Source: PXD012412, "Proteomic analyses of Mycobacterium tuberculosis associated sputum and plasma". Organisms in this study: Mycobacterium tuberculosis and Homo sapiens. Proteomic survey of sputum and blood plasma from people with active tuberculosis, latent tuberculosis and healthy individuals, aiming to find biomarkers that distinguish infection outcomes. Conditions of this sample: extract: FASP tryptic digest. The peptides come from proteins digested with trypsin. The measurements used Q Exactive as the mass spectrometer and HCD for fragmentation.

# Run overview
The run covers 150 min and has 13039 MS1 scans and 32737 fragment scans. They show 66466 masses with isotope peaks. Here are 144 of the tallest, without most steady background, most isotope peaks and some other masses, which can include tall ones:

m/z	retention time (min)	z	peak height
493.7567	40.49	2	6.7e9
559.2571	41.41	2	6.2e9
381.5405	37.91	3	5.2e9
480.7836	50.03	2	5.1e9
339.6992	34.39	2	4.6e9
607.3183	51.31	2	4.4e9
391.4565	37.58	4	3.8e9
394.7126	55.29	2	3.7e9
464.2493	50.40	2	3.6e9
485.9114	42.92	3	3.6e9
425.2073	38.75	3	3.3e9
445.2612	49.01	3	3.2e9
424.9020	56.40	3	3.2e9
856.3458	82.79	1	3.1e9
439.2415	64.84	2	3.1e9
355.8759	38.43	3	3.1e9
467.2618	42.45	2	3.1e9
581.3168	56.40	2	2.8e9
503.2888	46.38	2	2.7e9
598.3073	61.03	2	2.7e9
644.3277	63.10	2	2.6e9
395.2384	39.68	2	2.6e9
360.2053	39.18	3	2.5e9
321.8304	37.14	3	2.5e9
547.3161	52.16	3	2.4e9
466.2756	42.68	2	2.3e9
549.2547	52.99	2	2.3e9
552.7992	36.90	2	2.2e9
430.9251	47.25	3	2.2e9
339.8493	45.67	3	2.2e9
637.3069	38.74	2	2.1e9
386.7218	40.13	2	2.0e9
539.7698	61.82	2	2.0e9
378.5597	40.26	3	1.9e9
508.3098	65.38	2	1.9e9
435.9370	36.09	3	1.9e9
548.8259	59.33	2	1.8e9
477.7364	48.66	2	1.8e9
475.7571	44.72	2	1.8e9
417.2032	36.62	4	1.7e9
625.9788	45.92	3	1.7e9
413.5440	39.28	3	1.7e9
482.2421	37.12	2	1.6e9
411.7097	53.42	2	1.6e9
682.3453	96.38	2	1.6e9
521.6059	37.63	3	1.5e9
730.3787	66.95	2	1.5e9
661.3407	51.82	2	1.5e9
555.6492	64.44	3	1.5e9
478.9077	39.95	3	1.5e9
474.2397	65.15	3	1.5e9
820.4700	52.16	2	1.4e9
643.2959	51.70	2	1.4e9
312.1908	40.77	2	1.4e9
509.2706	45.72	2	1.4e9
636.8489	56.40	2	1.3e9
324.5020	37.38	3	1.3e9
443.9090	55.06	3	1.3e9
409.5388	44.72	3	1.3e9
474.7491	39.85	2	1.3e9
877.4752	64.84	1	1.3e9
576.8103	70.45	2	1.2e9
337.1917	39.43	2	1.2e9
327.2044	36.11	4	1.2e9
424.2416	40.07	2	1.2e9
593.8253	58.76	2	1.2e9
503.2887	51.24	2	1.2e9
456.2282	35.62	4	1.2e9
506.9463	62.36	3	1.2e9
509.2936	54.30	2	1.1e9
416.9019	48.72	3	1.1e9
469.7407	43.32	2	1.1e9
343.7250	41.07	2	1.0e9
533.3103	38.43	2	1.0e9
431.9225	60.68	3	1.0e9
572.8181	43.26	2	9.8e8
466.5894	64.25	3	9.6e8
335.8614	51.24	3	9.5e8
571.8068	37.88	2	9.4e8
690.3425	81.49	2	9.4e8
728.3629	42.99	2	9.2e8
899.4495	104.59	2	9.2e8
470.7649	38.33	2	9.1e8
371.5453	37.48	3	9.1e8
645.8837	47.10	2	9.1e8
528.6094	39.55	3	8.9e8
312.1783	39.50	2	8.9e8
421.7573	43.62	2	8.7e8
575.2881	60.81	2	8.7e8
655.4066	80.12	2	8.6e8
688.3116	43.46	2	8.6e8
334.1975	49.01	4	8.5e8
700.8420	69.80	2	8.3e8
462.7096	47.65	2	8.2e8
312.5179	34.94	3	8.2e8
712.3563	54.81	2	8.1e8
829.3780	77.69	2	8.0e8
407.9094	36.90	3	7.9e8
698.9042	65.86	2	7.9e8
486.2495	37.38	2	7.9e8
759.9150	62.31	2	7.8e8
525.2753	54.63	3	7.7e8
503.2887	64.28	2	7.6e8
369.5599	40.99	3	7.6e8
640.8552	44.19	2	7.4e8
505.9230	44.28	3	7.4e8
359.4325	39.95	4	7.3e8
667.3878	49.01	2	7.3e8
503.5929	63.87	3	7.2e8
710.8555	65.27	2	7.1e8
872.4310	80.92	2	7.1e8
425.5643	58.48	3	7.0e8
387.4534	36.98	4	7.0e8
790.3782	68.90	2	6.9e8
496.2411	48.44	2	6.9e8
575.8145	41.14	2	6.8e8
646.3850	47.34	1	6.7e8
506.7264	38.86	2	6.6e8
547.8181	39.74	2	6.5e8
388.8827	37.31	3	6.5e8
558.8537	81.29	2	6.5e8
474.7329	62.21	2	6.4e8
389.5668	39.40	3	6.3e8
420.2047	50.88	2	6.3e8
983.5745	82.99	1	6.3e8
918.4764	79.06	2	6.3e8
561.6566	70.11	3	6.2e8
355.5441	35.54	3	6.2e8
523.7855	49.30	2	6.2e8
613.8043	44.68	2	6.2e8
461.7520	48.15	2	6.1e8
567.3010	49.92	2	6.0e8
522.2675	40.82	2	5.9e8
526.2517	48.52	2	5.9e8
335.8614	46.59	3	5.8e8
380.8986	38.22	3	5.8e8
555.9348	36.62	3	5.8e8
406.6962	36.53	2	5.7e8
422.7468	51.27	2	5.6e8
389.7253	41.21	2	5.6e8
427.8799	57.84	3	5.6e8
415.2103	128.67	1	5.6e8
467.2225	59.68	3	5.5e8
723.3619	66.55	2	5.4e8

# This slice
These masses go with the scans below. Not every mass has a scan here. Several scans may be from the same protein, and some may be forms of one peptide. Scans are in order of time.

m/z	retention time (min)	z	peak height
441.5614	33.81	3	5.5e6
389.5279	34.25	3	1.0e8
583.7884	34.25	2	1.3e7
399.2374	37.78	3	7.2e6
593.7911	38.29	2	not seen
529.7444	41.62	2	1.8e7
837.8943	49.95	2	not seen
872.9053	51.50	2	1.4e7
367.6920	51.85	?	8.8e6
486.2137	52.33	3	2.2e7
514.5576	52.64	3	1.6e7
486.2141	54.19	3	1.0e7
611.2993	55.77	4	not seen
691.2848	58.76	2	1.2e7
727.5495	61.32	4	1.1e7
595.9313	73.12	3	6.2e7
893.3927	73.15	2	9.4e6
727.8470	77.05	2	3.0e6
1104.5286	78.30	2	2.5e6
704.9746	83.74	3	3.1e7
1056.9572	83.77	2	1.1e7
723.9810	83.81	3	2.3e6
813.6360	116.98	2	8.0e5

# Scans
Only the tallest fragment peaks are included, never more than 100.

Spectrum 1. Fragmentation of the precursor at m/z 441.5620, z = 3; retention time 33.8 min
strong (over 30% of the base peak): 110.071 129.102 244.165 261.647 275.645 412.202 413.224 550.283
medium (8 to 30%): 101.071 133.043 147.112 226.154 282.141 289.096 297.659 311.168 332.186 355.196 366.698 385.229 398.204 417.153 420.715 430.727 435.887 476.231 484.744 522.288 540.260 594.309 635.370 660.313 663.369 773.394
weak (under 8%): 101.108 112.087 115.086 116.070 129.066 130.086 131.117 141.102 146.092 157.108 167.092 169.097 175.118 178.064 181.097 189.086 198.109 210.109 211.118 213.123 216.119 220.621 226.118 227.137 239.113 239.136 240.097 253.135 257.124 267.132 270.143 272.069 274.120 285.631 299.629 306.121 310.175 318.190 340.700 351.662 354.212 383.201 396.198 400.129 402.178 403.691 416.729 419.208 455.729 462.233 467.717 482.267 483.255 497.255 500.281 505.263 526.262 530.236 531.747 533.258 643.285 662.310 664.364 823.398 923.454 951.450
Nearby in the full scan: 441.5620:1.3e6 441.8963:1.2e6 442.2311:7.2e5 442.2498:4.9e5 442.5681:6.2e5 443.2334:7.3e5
Proposed peptide: RAAGGHLC(cam)QQPK
Probability: 99%
Fragment assignments: 110.071 H immonium, 413.224 b5, 275.645 b6^2, 550.283 b6, 244.165 y2, 129.102 y1-18, 412.202 b8^2, 660.313 y5, 476.231 b9^2, 332.186 b7^2, 289.096 internal C(cam)Q, 522.288 a6, 385.229 a5, 147.112 y1, 663.369 b7, 773.394 y6, 101.071 Q immonium, 226.154 y2-18, 355.196 y3-17, 417.153 internal C(cam)QQ, 540.260 b10^2, 635.370 a7, 435.887 p-17^3, 133.043 C(cam) immonium, 130.086 y1-17, 227.137 y2-17, 274.120 internal LC(cam), 354.212 y3-18, 500.281 y4, 643.285 y5-17, 129.066 internal AG, 198.109 b5-18^2, 823.398 b8, 402.178 internal LC(cam)Q, 257.124 internal QQ, 533.258 b6-17, 531.747 b10-17^2, 483.255 y4-17, 396.198 b5-17, 482.267 y4-18, 112.087 R-17 immonium, 267.132 b6-17^2, 467.717 b9-17^2, 455.729 y7^2, 211.118 b2-17, 101.108 K immonium, 403.691 b8-17^2, 951.450 b9, 530.236 internal LC(cam)QQ, 226.118 internal QP, 923.454 a9

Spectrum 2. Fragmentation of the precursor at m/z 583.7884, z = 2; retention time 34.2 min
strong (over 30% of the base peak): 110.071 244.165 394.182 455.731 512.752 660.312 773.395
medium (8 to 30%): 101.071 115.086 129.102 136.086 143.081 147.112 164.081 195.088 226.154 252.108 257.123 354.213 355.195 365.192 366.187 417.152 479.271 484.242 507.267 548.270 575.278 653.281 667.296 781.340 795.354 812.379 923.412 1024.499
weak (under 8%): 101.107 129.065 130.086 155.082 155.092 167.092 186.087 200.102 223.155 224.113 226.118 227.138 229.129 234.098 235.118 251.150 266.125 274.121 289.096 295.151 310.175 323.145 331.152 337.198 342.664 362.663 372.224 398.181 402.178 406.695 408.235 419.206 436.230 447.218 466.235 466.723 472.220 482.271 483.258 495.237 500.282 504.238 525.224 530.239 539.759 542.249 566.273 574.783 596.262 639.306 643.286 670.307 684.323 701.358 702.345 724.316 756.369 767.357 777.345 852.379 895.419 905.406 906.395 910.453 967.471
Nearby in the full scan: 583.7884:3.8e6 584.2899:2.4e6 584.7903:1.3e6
Compared with scan 1, the neutral mass is about 156.10 Da lighter. Recurring here: that scan's y1, y2, y4, y5, y6 and y7^2. Moved by the same mass: that scan's b5 to 257.123 (b4 here), b6 to 394.182 (b5 here), b7 to 507.267 (b6 here), b8 to 667.296 (b7 here), b9 to 795.354 (b8 here).
Proposed peptide: AAGGHLC(cam)QQPK
Probability: 99%
Fragment assignments: 244.165 y2, 773.395 y6, 110.071 H immonium, 660.312 y5, 512.752 y9^2, 455.731 y7^2, 394.182 b5, 366.187 a5, 115.086 a2, 129.102 y1-18, 548.270 y10^2, 226.154 y2-18, 923.412 b9, 507.267 b6, 143.081 b2, 147.112 y1, 667.296 b7, 795.354 b8, 252.108 internal GGH, 355.195 y3-17, 479.271 a6, 101.071 Q immonium, 1024.499 y9, 484.242 y8^2, 417.152 internal C(cam)QQ, 354.213 y3-18, 195.088 internal GH, 365.192 internal GGHL, 257.123 b4, 575.278 p-17^2, 289.096 internal C(cam)Q, 910.453 y7, 323.145 internal AGGH, 500.282 y4, 643.286 y5-17, 130.086 y1-17, 251.150 internal HL, 530.239 internal LC(cam)QQ, 756.369 y6-17, 398.181 b8^2, 574.783 p-18^2, 504.238 y9-17^2, 372.224 y3, 483.258 y4-17, 223.155 internal HL-28, 274.121 internal LC(cam), 101.107 K immonium, 905.406 b9-18, 402.178 internal LC(cam)Q, 186.087 internal AGG, 967.471 y8, 167.092 internal GH-28, 895.419 a9, 447.218 y7-17^2, 227.138 y2-17, 226.118 internal QP, 129.065 internal AG, 539.759 y10-17^2, 229.129 a4, 482.271 y4-18, 777.345 b8-18, 200.102 b3, 767.357 a8

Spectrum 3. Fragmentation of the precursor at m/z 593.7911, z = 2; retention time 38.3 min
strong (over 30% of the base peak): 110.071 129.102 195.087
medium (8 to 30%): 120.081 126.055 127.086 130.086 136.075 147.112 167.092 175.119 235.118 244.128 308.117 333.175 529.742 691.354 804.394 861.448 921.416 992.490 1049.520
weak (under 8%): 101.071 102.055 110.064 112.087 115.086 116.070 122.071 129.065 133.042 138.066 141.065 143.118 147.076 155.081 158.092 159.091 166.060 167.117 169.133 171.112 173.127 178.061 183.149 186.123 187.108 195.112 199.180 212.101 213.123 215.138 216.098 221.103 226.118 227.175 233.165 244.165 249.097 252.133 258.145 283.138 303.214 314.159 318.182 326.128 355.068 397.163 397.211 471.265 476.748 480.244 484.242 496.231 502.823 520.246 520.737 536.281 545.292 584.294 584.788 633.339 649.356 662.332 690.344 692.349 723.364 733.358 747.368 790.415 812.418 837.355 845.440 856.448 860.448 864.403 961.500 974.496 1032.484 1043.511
Proposed peptide: HGMAVSWDRK
Probability: 99%
Fragment assignments: 110.071 H immonium, 129.102 y1-18, 195.087 b2, 1049.520 y9, 167.092 a2, 308.117 b3-18, 147.112 y1, 861.448 y7, 992.490 y8, 130.086 y1-17, 691.354 y5, 397.163 b4, 326.128 b3, 303.214 y2, 584.788 p-18^2, 159.091 W immonium, 112.087 R-17 immonium, 1032.484 y9-17, 974.496 y8-18, 143.118 internal AV-28, 790.415 y6, 258.145 internal AVS, 171.112 internal AV, 496.231 b5, 520.737 b9^2, 187.108 internal VS

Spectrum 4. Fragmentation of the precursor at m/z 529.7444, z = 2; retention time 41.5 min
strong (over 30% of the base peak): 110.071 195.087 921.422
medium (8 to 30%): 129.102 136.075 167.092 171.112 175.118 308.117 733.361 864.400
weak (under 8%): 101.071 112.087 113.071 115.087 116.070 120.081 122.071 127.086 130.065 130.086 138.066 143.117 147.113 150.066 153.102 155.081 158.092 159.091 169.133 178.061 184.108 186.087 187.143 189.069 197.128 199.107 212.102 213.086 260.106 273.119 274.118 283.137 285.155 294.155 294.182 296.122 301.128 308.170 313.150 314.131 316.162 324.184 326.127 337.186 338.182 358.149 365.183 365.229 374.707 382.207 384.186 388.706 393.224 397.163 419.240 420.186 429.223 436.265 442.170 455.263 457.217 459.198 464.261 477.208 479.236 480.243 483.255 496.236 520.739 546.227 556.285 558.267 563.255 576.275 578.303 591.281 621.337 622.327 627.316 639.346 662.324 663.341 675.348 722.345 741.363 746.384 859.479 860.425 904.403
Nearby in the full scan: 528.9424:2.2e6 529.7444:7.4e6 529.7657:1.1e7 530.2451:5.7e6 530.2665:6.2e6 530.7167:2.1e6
Compared with scan 3, this peptide measures about 128.09 Da lighter. Recurring here: that scan's b2, b3, b4 and b5. Moved by the same mass: scan 3's y2 to 175.118 (y1 here), y5 to 563.255 (y4 here), y6 to 662.324 (y5 here), y7 to 733.361 (y6 here), y8 to 864.400 (y7 here).
Proposed peptide: HGMAVSWDR
Probability: 99%
Fragment assignments: 110.071 H immonium, 195.087 b2, 921.422 y8, 175.118 y1, 167.092 a2, 864.400 y7, 308.117 b3-18, 733.361 y6, 171.112 internal AV, 326.127 b3, 158.092 y1-17, 159.091 W immonium, 563.255 y4, 662.324 y5, 397.163 b4, 459.198 y3-17, 520.739 p-18^2, 260.106 internal GMA, 546.227 y4-17, 496.236 b5, 112.087 R-17 immonium, 274.118 internal SW, 273.119 y2-17, 189.069 internal GM, 904.403 y8-17, 143.117 internal AV-28

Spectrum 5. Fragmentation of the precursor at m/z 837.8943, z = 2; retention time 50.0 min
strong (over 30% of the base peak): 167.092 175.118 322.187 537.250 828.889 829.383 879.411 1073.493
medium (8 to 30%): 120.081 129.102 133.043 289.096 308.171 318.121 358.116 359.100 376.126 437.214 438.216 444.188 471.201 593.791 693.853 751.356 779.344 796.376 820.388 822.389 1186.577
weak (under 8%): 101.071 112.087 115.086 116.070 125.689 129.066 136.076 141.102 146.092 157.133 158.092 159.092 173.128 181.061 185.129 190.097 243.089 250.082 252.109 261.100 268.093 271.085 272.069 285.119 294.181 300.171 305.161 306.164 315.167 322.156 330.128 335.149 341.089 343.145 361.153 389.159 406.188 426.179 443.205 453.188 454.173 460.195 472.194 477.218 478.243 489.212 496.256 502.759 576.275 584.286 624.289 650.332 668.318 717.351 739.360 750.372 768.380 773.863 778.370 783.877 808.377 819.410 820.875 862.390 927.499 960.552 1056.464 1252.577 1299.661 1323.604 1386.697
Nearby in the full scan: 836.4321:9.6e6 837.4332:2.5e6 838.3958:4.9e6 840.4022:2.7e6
Proposed peptide: QC(cam)SILH(cam)GPTFAAC(cam)R
Probability: 75%
Fragment assignments: 879.411 y8, 829.383 p-17^2, 1073.493 y9, 175.118 y1, 828.889 p-18^2, 537.250 y9^2, 822.389 y7, 1186.577 y10, 593.791 y10^2, 471.201 b4-18, 120.081 F immonium, 358.116 b3-18, 359.100 b3-17, 693.853 y12^2, 376.126 b3, 779.344 b6-17, 289.096 b2, 318.121 y2-17, 308.171 internal LH(cam), 133.043 C(cam) immonium, 796.376 b6, 252.109 internal H(cam)G, 272.069 b2-17, 773.863 y13^2, 650.332 y11^2, 158.092 y1-17, 271.085 b2-18, 112.087 R-17 immonium, 1386.697 y12, 584.286 b5-18, 477.218 y4, 489.212 b4, 1056.464 y9-17, 1252.577 b11-17, 406.188 y3, 624.289 y5, 101.071 a1, 1299.661 y11, 361.153 internal C(cam)SI, 862.390 y8-17, 778.370 b6-18, 460.195 y4-17, 335.149 y2, 389.159 y3-17, 768.380 a6, 261.100 a2, 1323.604 b12-17, 343.145 internal C(cam)SI-18

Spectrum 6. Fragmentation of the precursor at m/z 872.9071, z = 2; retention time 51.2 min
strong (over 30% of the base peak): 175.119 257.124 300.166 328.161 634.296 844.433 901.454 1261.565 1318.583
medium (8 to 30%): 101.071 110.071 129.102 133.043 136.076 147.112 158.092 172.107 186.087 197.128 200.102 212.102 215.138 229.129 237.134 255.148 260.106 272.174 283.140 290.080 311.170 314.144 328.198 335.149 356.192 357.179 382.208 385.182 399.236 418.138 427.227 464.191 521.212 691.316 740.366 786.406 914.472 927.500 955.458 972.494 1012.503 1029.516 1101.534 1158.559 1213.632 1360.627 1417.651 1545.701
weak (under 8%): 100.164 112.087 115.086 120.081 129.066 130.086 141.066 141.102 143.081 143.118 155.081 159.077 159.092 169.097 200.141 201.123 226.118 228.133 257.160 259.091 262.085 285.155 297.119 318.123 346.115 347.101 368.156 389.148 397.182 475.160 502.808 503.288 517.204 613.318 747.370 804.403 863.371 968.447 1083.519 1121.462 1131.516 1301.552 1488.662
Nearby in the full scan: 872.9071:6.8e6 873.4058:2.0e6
Proposed peptide: none found

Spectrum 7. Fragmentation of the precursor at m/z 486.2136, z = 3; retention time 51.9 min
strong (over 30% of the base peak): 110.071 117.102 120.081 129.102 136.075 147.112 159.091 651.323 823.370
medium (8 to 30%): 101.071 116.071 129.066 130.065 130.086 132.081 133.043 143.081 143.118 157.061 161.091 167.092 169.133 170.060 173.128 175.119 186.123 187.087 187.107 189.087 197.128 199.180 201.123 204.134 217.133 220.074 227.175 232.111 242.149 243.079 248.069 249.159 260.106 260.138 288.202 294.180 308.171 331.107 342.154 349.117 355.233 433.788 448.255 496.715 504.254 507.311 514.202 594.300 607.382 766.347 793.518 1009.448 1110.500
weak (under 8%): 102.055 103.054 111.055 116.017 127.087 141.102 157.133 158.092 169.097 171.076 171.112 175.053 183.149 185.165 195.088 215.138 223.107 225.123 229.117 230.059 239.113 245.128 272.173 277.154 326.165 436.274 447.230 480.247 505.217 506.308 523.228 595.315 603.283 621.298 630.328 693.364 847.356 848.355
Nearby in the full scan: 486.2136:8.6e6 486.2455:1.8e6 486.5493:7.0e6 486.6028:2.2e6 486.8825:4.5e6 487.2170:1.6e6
Proposed peptide: VC(cam)STWGDFH(cam)YK
Probability: 70%
Fragment assignments: 120.081 F immonium, 159.091 W immonium, 136.075 Y immonium, 129.102 y1-18, 110.071 H immonium, 823.370 y6, 651.323 y4, 147.112 y1, 130.086 y1-17, 1009.448 y7, 133.043 C(cam) immonium, 496.715 y7-17^2, 331.107 internal C(cam)ST-18, 260.106 b2, 514.202 internal GDFH(cam), 504.254 y3, 766.347 y5, 1110.500 y8, 349.117 internal C(cam)ST, 232.111 a2, 505.217 internal FH(cam)Y, 326.165 y4^2

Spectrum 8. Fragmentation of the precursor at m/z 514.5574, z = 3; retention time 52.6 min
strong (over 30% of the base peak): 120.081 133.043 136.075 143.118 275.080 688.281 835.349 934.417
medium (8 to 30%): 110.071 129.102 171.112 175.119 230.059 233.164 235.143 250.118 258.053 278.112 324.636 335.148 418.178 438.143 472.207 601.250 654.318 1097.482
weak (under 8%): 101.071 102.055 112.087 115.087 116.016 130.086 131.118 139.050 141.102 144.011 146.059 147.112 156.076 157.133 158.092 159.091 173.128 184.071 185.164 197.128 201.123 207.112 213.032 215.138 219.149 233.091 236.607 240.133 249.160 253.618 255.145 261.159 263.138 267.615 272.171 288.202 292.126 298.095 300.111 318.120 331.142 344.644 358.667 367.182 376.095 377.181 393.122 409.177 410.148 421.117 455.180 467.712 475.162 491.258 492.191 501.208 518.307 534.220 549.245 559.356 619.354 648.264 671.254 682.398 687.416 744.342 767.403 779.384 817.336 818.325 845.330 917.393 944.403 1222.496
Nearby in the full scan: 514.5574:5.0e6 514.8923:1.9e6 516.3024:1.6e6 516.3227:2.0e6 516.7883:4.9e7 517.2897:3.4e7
Proposed peptide: GLC(cam)NYVFSEHC(cam)R
Probability: 99%
Fragment assignments: 143.118 a2, 835.349 y6, 133.043 C(cam) immonium, 136.075 Y immonium, 120.081 F immonium, 688.281 y5, 275.080 internal C(cam)N, 934.417 y7, 438.143 internal C(cam)NY, 472.207 y3, 175.119 y1, 250.118 internal NY-28, 418.178 y6^2, 110.071 H immonium, 171.112 b2, 335.148 y2, 235.143 internal YV-28, 601.250 y4, 1097.482 y8, 278.112 internal NY, 344.644 y5^2, 377.181 internal NYV, 236.607 y3^2, 467.712 y7^2, 818.325 y6-17, 455.180 y3-17, 263.138 internal YV, 318.120 y2-17, 158.092 y1-17, 817.336 y6-18, 102.055 E immonium, 292.126 y4-18^2, 671.254 y5-17, 549.245 y8^2, 112.087 R-17 immonium, 331.142 b3, 917.393 y7-17, 409.177 y6-18^2, 501.208 internal FSEH, 298.095 internal HC(cam)

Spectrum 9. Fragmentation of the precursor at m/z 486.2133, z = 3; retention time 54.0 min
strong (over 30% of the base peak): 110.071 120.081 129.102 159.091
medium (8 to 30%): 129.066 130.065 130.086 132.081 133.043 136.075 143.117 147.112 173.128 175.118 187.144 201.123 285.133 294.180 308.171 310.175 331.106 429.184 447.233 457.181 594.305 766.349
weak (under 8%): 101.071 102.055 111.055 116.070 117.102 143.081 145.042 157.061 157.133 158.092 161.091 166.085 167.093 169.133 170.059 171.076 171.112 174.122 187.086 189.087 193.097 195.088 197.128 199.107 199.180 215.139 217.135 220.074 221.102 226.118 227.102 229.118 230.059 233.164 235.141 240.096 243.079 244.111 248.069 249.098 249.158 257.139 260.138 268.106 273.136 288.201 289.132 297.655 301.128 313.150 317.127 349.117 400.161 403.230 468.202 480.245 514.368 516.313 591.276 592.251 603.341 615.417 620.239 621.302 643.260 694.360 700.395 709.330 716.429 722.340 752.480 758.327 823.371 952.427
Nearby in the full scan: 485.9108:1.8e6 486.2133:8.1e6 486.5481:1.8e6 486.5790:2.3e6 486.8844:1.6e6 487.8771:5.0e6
Proposed peptide: no peptide assigned

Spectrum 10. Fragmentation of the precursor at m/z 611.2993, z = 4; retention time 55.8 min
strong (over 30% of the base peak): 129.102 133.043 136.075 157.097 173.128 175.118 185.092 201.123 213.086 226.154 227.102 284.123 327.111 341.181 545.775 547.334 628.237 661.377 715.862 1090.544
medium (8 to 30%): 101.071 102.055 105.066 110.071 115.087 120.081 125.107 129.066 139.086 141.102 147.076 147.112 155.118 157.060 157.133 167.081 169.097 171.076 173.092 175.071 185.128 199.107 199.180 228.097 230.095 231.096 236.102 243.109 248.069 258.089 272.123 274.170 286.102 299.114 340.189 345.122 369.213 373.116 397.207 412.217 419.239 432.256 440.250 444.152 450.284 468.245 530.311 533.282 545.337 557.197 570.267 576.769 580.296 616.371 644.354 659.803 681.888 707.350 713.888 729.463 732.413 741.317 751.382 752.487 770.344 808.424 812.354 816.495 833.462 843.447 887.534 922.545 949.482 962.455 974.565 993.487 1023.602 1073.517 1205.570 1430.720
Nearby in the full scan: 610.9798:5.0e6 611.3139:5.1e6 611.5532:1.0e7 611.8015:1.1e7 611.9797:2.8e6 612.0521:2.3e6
Proposed peptide: LSPSC(cam)PDALAPKDPC(cam)TANPFRK
Probability: 99%
Fragment assignments: 547.334 y4, 1090.544 y9, 173.128 a2, 129.102 y1-18, 715.862 y12^2, 661.377 y5, 327.111 internal PSC(cam)-18, 284.123 internal PDA, 341.181 internal PKD, 545.775 y9^2, 133.043 C(cam) immonium, 628.237 internal PSC(cam)PDA, 201.123 b2, 732.413 y6, 949.482 y17^2, 345.122 internal PSC(cam), 274.170 y4^2, 751.382 y13^2, 1430.720 y12, 397.207 internal PDAL, 644.354 y5-17, 120.081 F immonium, 833.462 y7, 412.217 internal APKD, 468.245 internal PDALA, 1205.570 y10, 557.197 internal PSC(cam)PD, 373.116 internal C(cam)PD, 1073.517 y9-17, 843.447 y15^2, 272.123 internal SPS, 993.487 y8, 450.284 y3, 707.350 y12-17^2, 530.311 y4-17, 147.112 y1, 444.152 internal C(cam)PDA

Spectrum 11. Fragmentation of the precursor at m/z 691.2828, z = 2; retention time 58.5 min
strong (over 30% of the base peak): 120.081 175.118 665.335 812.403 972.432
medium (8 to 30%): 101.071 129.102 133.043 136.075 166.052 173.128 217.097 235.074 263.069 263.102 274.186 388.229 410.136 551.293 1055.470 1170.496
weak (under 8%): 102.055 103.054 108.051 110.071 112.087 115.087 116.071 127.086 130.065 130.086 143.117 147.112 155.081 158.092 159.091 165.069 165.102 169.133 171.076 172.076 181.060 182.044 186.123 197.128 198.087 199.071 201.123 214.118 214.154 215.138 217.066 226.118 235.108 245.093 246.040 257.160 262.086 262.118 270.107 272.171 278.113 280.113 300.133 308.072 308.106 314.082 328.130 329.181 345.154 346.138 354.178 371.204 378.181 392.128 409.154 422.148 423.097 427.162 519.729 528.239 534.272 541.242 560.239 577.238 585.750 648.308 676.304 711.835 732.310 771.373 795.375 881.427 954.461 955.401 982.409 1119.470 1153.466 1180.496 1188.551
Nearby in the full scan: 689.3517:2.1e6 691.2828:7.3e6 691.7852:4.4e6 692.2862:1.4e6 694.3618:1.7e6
Proposed peptide: FN(deam)M(ox)C(cam)FNYNVR
Probability: 98%
Fragment assignments: 120.081 F immonium, 972.432 y7, 665.335 y5, 812.403 y6, 175.118 y1, 551.293 y4, 263.102 b2, 388.229 y3, 136.075 Y immonium, 1055.470 y8-64, 263.069 internal N(deam)M(ox), 1170.496 y9-64, 274.186 y2, 235.074 internal N(deam)M(ox)-28, 133.043 C(cam) immonium, 410.136 b3, 648.308 y5-17, 158.092 y1-17, 280.113 internal C(cam)F-28, 278.113 internal NY, 422.148 internal C(cam)FN, 955.401 y7-17, 262.118 internal FN, 371.204 y3-17, 795.375 y6-17, 308.106 internal C(cam)F, 308.072 internal M(ox)C(cam), 245.093 b2-18, 346.138 b3-64, 186.123 internal NV-28, 1119.470 y8, 257.160 y2-17, 392.128 b3-18, 214.118 internal NV, 235.108 a2, 112.087 R-17 immonium, 560.239 y8^2, 423.097 internal N(deam)M(ox)C(cam), 528.239 y8-64^2

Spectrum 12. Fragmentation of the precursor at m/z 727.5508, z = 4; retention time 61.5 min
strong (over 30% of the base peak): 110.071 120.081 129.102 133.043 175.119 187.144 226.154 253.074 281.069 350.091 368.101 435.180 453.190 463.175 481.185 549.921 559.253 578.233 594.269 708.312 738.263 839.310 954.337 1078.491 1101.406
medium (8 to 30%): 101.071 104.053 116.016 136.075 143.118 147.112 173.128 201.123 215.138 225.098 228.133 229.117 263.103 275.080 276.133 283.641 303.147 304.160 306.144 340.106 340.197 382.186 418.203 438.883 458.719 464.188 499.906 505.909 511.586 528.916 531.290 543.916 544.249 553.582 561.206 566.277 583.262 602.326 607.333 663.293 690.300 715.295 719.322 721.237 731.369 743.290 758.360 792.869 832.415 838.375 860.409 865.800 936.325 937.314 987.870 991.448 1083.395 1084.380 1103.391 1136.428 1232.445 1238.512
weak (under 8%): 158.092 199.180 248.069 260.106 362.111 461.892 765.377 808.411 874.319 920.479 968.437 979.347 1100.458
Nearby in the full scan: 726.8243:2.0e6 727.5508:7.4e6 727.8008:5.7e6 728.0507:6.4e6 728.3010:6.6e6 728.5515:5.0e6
Proposed peptide: C(pyrocam)HSIINPKPFHSNC(cam)MFDTC(cam)NC(cam)ER
Probability: 75%
Fragment assignments: 120.081 F immonium, 368.101 b3, 839.310 y6, 253.074 a2, 954.337 y7, 481.185 b4, 226.154 internal PK, 281.069 b2, 463.175 b4-18, 1101.406 y8, 133.043 C(cam) immonium, 110.071 H immonium, 738.263 y5, 578.233 y4, 175.119 y1, 453.190 a4, 594.269 b5, 708.312 b6, 559.253 b14^3, 350.091 b3-18, 464.188 y3, 104.053 M immonium, 505.909 b13^3, 458.719 b8-17^2, 173.128 internal SI-28, 304.160 y2, 743.290 internal PFHSNC(cam), 1232.445 y9, 690.300 b17^3, 201.123 internal SI, 987.870 y15^2, 340.106 a3, 583.262 internal PFHSN, 382.186 internal PFH, 936.325 y7-18, 838.375 b14^2, 561.206 y4-17, 275.080 internal NC(cam), 937.314 y7-17, 228.133 internal IN, 225.098 internal HS, 1083.395 y8-18, 758.360 b13^2, 566.277 a5, 721.237 y5-17, 340.197 internal NPK, 865.800 y13^2, 438.883 b11^3, 607.333 internal PKPFH, 1084.380 y8-17, 116.016 a1, 263.103 internal FD, 979.347 y15-17^2, 362.111 internal SNC(cam), 158.092 y1-17

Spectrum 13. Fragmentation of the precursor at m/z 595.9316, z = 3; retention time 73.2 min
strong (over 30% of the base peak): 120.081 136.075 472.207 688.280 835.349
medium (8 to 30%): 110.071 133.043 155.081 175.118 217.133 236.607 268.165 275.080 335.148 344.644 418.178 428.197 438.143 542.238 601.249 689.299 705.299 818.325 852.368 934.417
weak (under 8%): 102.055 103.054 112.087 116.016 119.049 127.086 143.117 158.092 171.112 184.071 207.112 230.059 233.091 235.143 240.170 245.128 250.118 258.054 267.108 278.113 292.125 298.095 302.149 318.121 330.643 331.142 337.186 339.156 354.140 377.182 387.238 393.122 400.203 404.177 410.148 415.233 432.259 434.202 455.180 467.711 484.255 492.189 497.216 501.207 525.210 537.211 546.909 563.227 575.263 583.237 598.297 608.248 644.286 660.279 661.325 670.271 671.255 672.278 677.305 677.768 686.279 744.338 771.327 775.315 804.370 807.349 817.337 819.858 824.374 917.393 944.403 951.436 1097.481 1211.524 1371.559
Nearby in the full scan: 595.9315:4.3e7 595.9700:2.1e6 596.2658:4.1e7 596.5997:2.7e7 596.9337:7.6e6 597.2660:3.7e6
Against scan 8, the neutral mass is about 244.12 Da heavier. The peaks in common include scan 8's y4, y5, y5^2, y6, y6^2, y7, y7^2 and y8. Shifted by that mass: scan 8's b2 to 415.233 (b4 here), b3 to 575.263 (b5 here).
Proposed peptide: FPGLC(cam)NYVFSEHC(cam)R
Probability: 99%
Fragment assignments: 835.349 y6, 120.081 F immonium, 136.075 Y immonium, 688.280 y5, 472.207 y3, 934.417 y7, 689.299 b6, 601.249 y4, 542.238 internal PGLC(cam)N, 335.148 y2, 155.081 internal PG, 110.071 H immonium, 133.043 C(cam) immonium, 705.299 internal PGLC(cam)NY, 275.080 internal C(cam)N, 175.118 y1, 418.178 y6^2, 438.143 internal C(cam)NY, 428.197 internal PGLC(cam), 217.133 a2, 236.607 y3^2, 344.644 y5^2, 268.165 internal PGL, 818.325 y6-17, 852.368 b7, 302.149 b3, 1097.481 y8, 143.117 internal GL-28, 455.180 y3-17, 387.238 a4, 817.337 y6-18, 546.909 y13^3, 824.374 a7, 1211.524 y9, 245.128 b2, 318.121 y2-17, 671.255 y5-17, 575.263 b5, 415.233 b4, 672.278 b6-17, 686.279 y10^2, 250.118 internal NY-28, 331.142 internal GLC(cam), 670.271 y5-18, 819.858 y13^2, 501.207 internal FSEH, 951.436 b8, 292.125 y4-18^2, 354.140 internal SEH, 298.095 internal HC(cam), 171.112 internal GL, 1371.559 y10, 583.237 y4-18, 771.327 y12^2, 267.108 internal EH, 127.086 internal PG-28, 537.211 internal C(cam)NYV, 112.087 R-17 immonium, 102.055 E immonium, 278.113 internal NY, 917.393 y7-17, 467.711 y7^2, 158.092 y1-17, 377.182 internal NYV, 677.768 y10-17^2

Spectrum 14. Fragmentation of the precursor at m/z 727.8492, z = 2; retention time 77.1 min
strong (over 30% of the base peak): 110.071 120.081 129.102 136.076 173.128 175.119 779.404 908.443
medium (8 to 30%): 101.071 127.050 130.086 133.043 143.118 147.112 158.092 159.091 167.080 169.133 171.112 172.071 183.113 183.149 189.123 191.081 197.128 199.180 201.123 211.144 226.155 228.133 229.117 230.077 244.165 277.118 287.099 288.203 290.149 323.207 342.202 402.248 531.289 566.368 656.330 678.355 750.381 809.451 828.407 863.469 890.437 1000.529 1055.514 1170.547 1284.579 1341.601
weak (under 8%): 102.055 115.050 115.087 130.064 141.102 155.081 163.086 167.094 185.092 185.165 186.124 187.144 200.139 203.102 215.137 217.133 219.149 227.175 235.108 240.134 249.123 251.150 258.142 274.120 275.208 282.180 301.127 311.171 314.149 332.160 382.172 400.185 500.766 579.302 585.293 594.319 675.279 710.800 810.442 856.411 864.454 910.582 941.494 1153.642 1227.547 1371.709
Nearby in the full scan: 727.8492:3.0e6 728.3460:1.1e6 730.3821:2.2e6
Proposed peptide: LGGGDFETFENLR
Probability: 99%
Fragment assignments: 120.081 F immonium, 779.404 y6, 908.443 y7, 175.119 y1, 1055.514 y8, 678.355 y5, 171.112 b2, 1341.601 y12, 143.118 a2, 287.099 internal GGGD, 531.289 y4, 172.071 internal GGG, 402.248 y3, 1284.579 y11, 228.133 b3, 230.077 internal GGD, 288.203 y2, 1170.547 y9, 158.092 y1-17, 890.437 y7-18, 200.139 a3, 102.055 E immonium, 1227.547 y10, 400.185 b5, 382.172 b5-18

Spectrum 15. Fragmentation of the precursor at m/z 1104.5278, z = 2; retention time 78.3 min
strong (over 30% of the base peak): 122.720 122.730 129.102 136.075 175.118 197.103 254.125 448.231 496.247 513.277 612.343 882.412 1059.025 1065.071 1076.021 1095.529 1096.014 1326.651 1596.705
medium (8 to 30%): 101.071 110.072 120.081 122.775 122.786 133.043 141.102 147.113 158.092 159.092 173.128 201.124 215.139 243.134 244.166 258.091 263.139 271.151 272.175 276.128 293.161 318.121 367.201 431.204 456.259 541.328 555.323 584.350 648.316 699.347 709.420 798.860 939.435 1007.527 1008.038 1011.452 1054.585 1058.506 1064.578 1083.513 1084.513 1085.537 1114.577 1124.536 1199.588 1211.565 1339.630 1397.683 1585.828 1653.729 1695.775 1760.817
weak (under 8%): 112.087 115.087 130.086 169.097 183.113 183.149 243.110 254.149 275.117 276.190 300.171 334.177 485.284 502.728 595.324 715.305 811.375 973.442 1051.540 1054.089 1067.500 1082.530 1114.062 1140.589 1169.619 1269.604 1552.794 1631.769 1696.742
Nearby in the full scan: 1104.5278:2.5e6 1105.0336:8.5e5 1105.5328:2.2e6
Proposed peptide: (cam)-GRLEVPC(cam)QSLEAYAELC(cam)R
Probability: 75%
Fragment assignments: 1596.705 y13, 175.118 y1, 513.277 b4, 612.343 b5, 136.075 Y immonium, 1096.014 p-17^2, 448.231 y3, 882.412 y7, 496.247 b4-17, 1095.529 p-18^2, 254.125 b2-17, 1326.651 b11, 318.121 y2-17, 1760.817 b15, 133.043 C(cam) immonium, 431.204 y3-17, 1211.565 y10, 243.134 internal LE, 1339.630 y11, 1011.452 y8, 648.316 y5, 1397.683 b12, 101.071 Q immonium, 798.860 y13^2, 584.350 a5, 1695.775 y14, 158.092 y1-17, 1084.513 b9, 201.124 internal SL, 1124.536 y9, 699.347 b12^2, 271.151 b2, 258.091 internal PC(cam), 173.128 internal SL-28, 215.139 internal LE-28, 112.087 R-17 immonium, 1067.500 b9-17, 1631.769 b14, 715.305 internal PC(cam)QSLE, 485.284 a4, 183.113 internal SL-18, 595.324 b5-17, 811.375 y6

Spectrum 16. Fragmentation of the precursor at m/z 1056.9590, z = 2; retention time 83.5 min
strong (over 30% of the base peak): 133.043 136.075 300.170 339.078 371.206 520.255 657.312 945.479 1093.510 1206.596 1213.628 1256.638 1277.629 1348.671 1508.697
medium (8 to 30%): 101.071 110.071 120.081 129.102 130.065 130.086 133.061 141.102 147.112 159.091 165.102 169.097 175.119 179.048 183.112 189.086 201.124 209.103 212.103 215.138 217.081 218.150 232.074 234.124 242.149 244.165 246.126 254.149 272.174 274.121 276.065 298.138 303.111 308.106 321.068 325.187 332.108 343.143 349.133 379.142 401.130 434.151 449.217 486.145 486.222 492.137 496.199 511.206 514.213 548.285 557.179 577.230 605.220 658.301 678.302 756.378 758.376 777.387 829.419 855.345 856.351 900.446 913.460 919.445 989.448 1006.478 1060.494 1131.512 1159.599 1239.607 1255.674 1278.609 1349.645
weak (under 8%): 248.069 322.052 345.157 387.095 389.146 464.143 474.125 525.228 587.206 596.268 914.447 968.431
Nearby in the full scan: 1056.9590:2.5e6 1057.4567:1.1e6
Proposed peptide: SEDC(cam)LC(cam)AALSSYVHAC(cam)AAK
Probability: 99%
Fragment assignments: 657.312 y6, 1093.510 y10, 1277.629 y12, 1206.596 y11, 520.255 y5, 133.043 C(cam) immonium, 1508.697 y14, 1348.671 y13, 136.075 Y immonium, 1006.478 y9, 449.217 y4, 303.111 internal C(cam)AA, 332.108 b3, 217.081 b2, 756.378 y7, 129.102 y1-18, 110.071 H immonium, 492.137 b4, 605.220 b5, 147.112 y1, 201.124 y2-17, 130.086 y1-17, 989.448 y9-17, 218.150 y2, 189.086 a2, 577.230 a5, 919.445 y8, 434.151 internal C(cam)LC(cam), 464.143 a4, 345.157 internal LC(cam)A, 587.206 b5-18, 474.125 b4-18, 389.146 internal DC(cam)L

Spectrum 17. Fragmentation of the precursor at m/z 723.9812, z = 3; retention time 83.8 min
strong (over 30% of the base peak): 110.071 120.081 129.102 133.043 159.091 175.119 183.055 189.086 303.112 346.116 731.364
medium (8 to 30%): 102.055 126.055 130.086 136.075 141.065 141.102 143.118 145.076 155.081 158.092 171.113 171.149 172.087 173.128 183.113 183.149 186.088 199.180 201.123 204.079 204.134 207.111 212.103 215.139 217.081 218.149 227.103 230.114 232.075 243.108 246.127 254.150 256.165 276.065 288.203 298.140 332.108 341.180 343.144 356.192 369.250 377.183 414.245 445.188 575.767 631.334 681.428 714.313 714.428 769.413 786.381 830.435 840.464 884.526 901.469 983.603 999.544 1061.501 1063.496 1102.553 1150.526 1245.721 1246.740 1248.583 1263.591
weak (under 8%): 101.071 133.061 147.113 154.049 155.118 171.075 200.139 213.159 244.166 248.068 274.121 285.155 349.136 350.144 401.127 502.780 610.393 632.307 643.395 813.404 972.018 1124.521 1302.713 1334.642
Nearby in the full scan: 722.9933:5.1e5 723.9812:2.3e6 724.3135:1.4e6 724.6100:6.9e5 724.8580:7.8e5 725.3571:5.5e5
Against scan 16, this peptide measures about 57.02 Da heavier. Shared peaks include scan 16's b2, b3, y1 and y2. Shifted by that mass: that scan's y7 to 813.404, y9 to 1063.496, y10 to 1150.526, y12 to 1334.642.
Proposed peptide: SEDC(cam)LC(cam)AALSSYVH(cam)AC(cam)AAK
Probability: 70%
Fragment assignments: 110.071 H immonium, 129.102 y1-18, 133.043 C(cam) immonium, 189.086 a2, 217.081 b2, 201.123 y2-17, 1150.526 y10, 136.075 Y immonium, 130.086 y1-17, 575.767 y10^2, 1063.496 y9, 102.055 E immonium, 332.108 b3, 218.149 y2, 1334.642 y12, 147.113 y1, 813.404 y7, 632.307 y11^2, 200.139 y2-18

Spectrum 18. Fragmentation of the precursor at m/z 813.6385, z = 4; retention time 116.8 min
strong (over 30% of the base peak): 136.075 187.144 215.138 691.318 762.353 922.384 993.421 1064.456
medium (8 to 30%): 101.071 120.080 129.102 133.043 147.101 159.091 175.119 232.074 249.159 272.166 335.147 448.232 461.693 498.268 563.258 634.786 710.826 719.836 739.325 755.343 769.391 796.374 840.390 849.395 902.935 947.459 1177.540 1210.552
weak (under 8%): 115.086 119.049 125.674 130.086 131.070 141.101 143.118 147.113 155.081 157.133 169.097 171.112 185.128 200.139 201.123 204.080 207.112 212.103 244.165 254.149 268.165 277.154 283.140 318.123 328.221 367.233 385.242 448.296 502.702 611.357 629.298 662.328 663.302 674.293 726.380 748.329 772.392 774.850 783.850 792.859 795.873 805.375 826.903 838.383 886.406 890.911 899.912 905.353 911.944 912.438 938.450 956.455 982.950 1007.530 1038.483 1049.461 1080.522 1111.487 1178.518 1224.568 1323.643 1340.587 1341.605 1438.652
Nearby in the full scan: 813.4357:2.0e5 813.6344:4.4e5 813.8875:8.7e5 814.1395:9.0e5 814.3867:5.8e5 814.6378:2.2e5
Proposed peptide: TLLGPAFAEC(cam)H(cam)ALVDSTAYLAAC(cam)AQDLC(cam)R
Probability: 55%
Alternative assignments: TLLGPAFAE(cam)C(cam)HALVDSTAYLAAC(cam)AQDLC(cam)R (15%)
Too few site-determining ions to place the modification firmly.
Fragment assignments under the best match: 187.144 a2, 136.075 Y immonium, 993.421 y8, 922.384 y7, 215.138 b2, 1064.456 y9, 762.353 y6, 691.318 y5, 448.232 y3, 563.258 y4, 175.119 y1, 120.080 F immonium, 133.043 C(cam) immonium, 335.147 y2, 232.074 internal AC(cam), 461.693 y7^2, 1177.540 y10, 769.391 b14^2, 249.159 internal YL-28, 101.071 Q immonium, 947.459 b18-18^2, 905.353 y7-17, 956.455 b18^2, 328.221 b3, 385.242 b4, 185.128 internal AL, 674.293 y5-17, 826.903 b15^2, 169.097 internal PA, 155.081 internal GP, 748.329 y13-17^2, 912.438 b17-18^2 13C, 277.154 internal YL, 157.133 internal AL-28, 143.118 internal LG-28, 318.123 y2-17, 204.080 internal AC(cam)-28, 911.944 b17-18^2, 141.101 internal PA-28, 268.165 internal LGP, 171.112 internal LG, 1340.587 y11, 367.233 b4-18

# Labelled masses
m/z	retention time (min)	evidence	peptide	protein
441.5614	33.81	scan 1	RAAGGHLC(cam)QQPK	MUC5B
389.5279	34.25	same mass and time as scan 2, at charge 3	AAGGHLC(cam)QQPK	MUC5B
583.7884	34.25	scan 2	AAGGHLC(cam)QQPK	MUC5B
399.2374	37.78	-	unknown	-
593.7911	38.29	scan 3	HGMAVSWDRK	MUC5B
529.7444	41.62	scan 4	HGMAVSWDR	MUC5B
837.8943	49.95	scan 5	QC(cam)SILH(cam)GPTFAAC(cam)R (uncertain)	MUC5B, if the peptide is right
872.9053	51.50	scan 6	unknown	-
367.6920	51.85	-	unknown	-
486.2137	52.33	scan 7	VC(cam)STWGDFH(cam)YK (uncertain)	MUC5B, if the peptide is right
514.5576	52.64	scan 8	GLC(cam)NYVFSEHC(cam)R	MUC5B
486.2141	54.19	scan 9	unknown	-
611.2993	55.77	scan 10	LSPSC(cam)PDALAPKDPC(cam)TANPFRK	MUC5B (or a close relative)
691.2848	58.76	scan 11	FN(deam)M(ox)C(cam)FNYNVR	MUC5B
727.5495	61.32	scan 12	C(pyrocam)HSIINPKPFHSNC(cam)MFDTC(cam)NC(cam)ER (uncertain)	MUC5B, if the peptide is right
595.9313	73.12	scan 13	FPGLC(cam)NYVFSEHC(cam)R	MUC5B
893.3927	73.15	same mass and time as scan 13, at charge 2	FPGLC(cam)NYVFSEHC(cam)R	MUC5B
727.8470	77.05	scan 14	LGGGDFETFENLR	MUC5B
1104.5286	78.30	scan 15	(cam)-GRLEVPC(cam)QSLEAYAELC(cam)R (uncertain)	MUC5B, if the peptide is right
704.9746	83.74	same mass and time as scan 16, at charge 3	SEDC(cam)LC(cam)AALSSYVHAC(cam)AAK	MUC5B (or a close relative)
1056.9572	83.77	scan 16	SEDC(cam)LC(cam)AALSSYVHAC(cam)AAK	MUC5B (or a close relative)
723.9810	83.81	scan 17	SEDC(cam)LC(cam)AALSSYVH(cam)AC(cam)AAK (uncertain)	MUC5B (or a close relative), if the peptide is right
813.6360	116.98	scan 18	TLLGPAFAEC(cam)H(cam)ALVDSTAYLAAC(cam)AQDLC(cam)R (uncertain)	MUC5B, if the peptide is right

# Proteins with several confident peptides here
- Scans 1, 2, 3, 4, 8, 10, 11, 13, 14 and 16: 10 peptides of Mucin-5B (MUC5B, Q9HC84). These scans cover residues 95-108, 658-676, 998-1007, 1057-1078, 1353-1365, 1534-1545 and 1866-1875 of its 5762 residues. 2 of the peptides could also come from a close relative. Scans 5, 7, 12, 15, 17 and 18 may belong here too.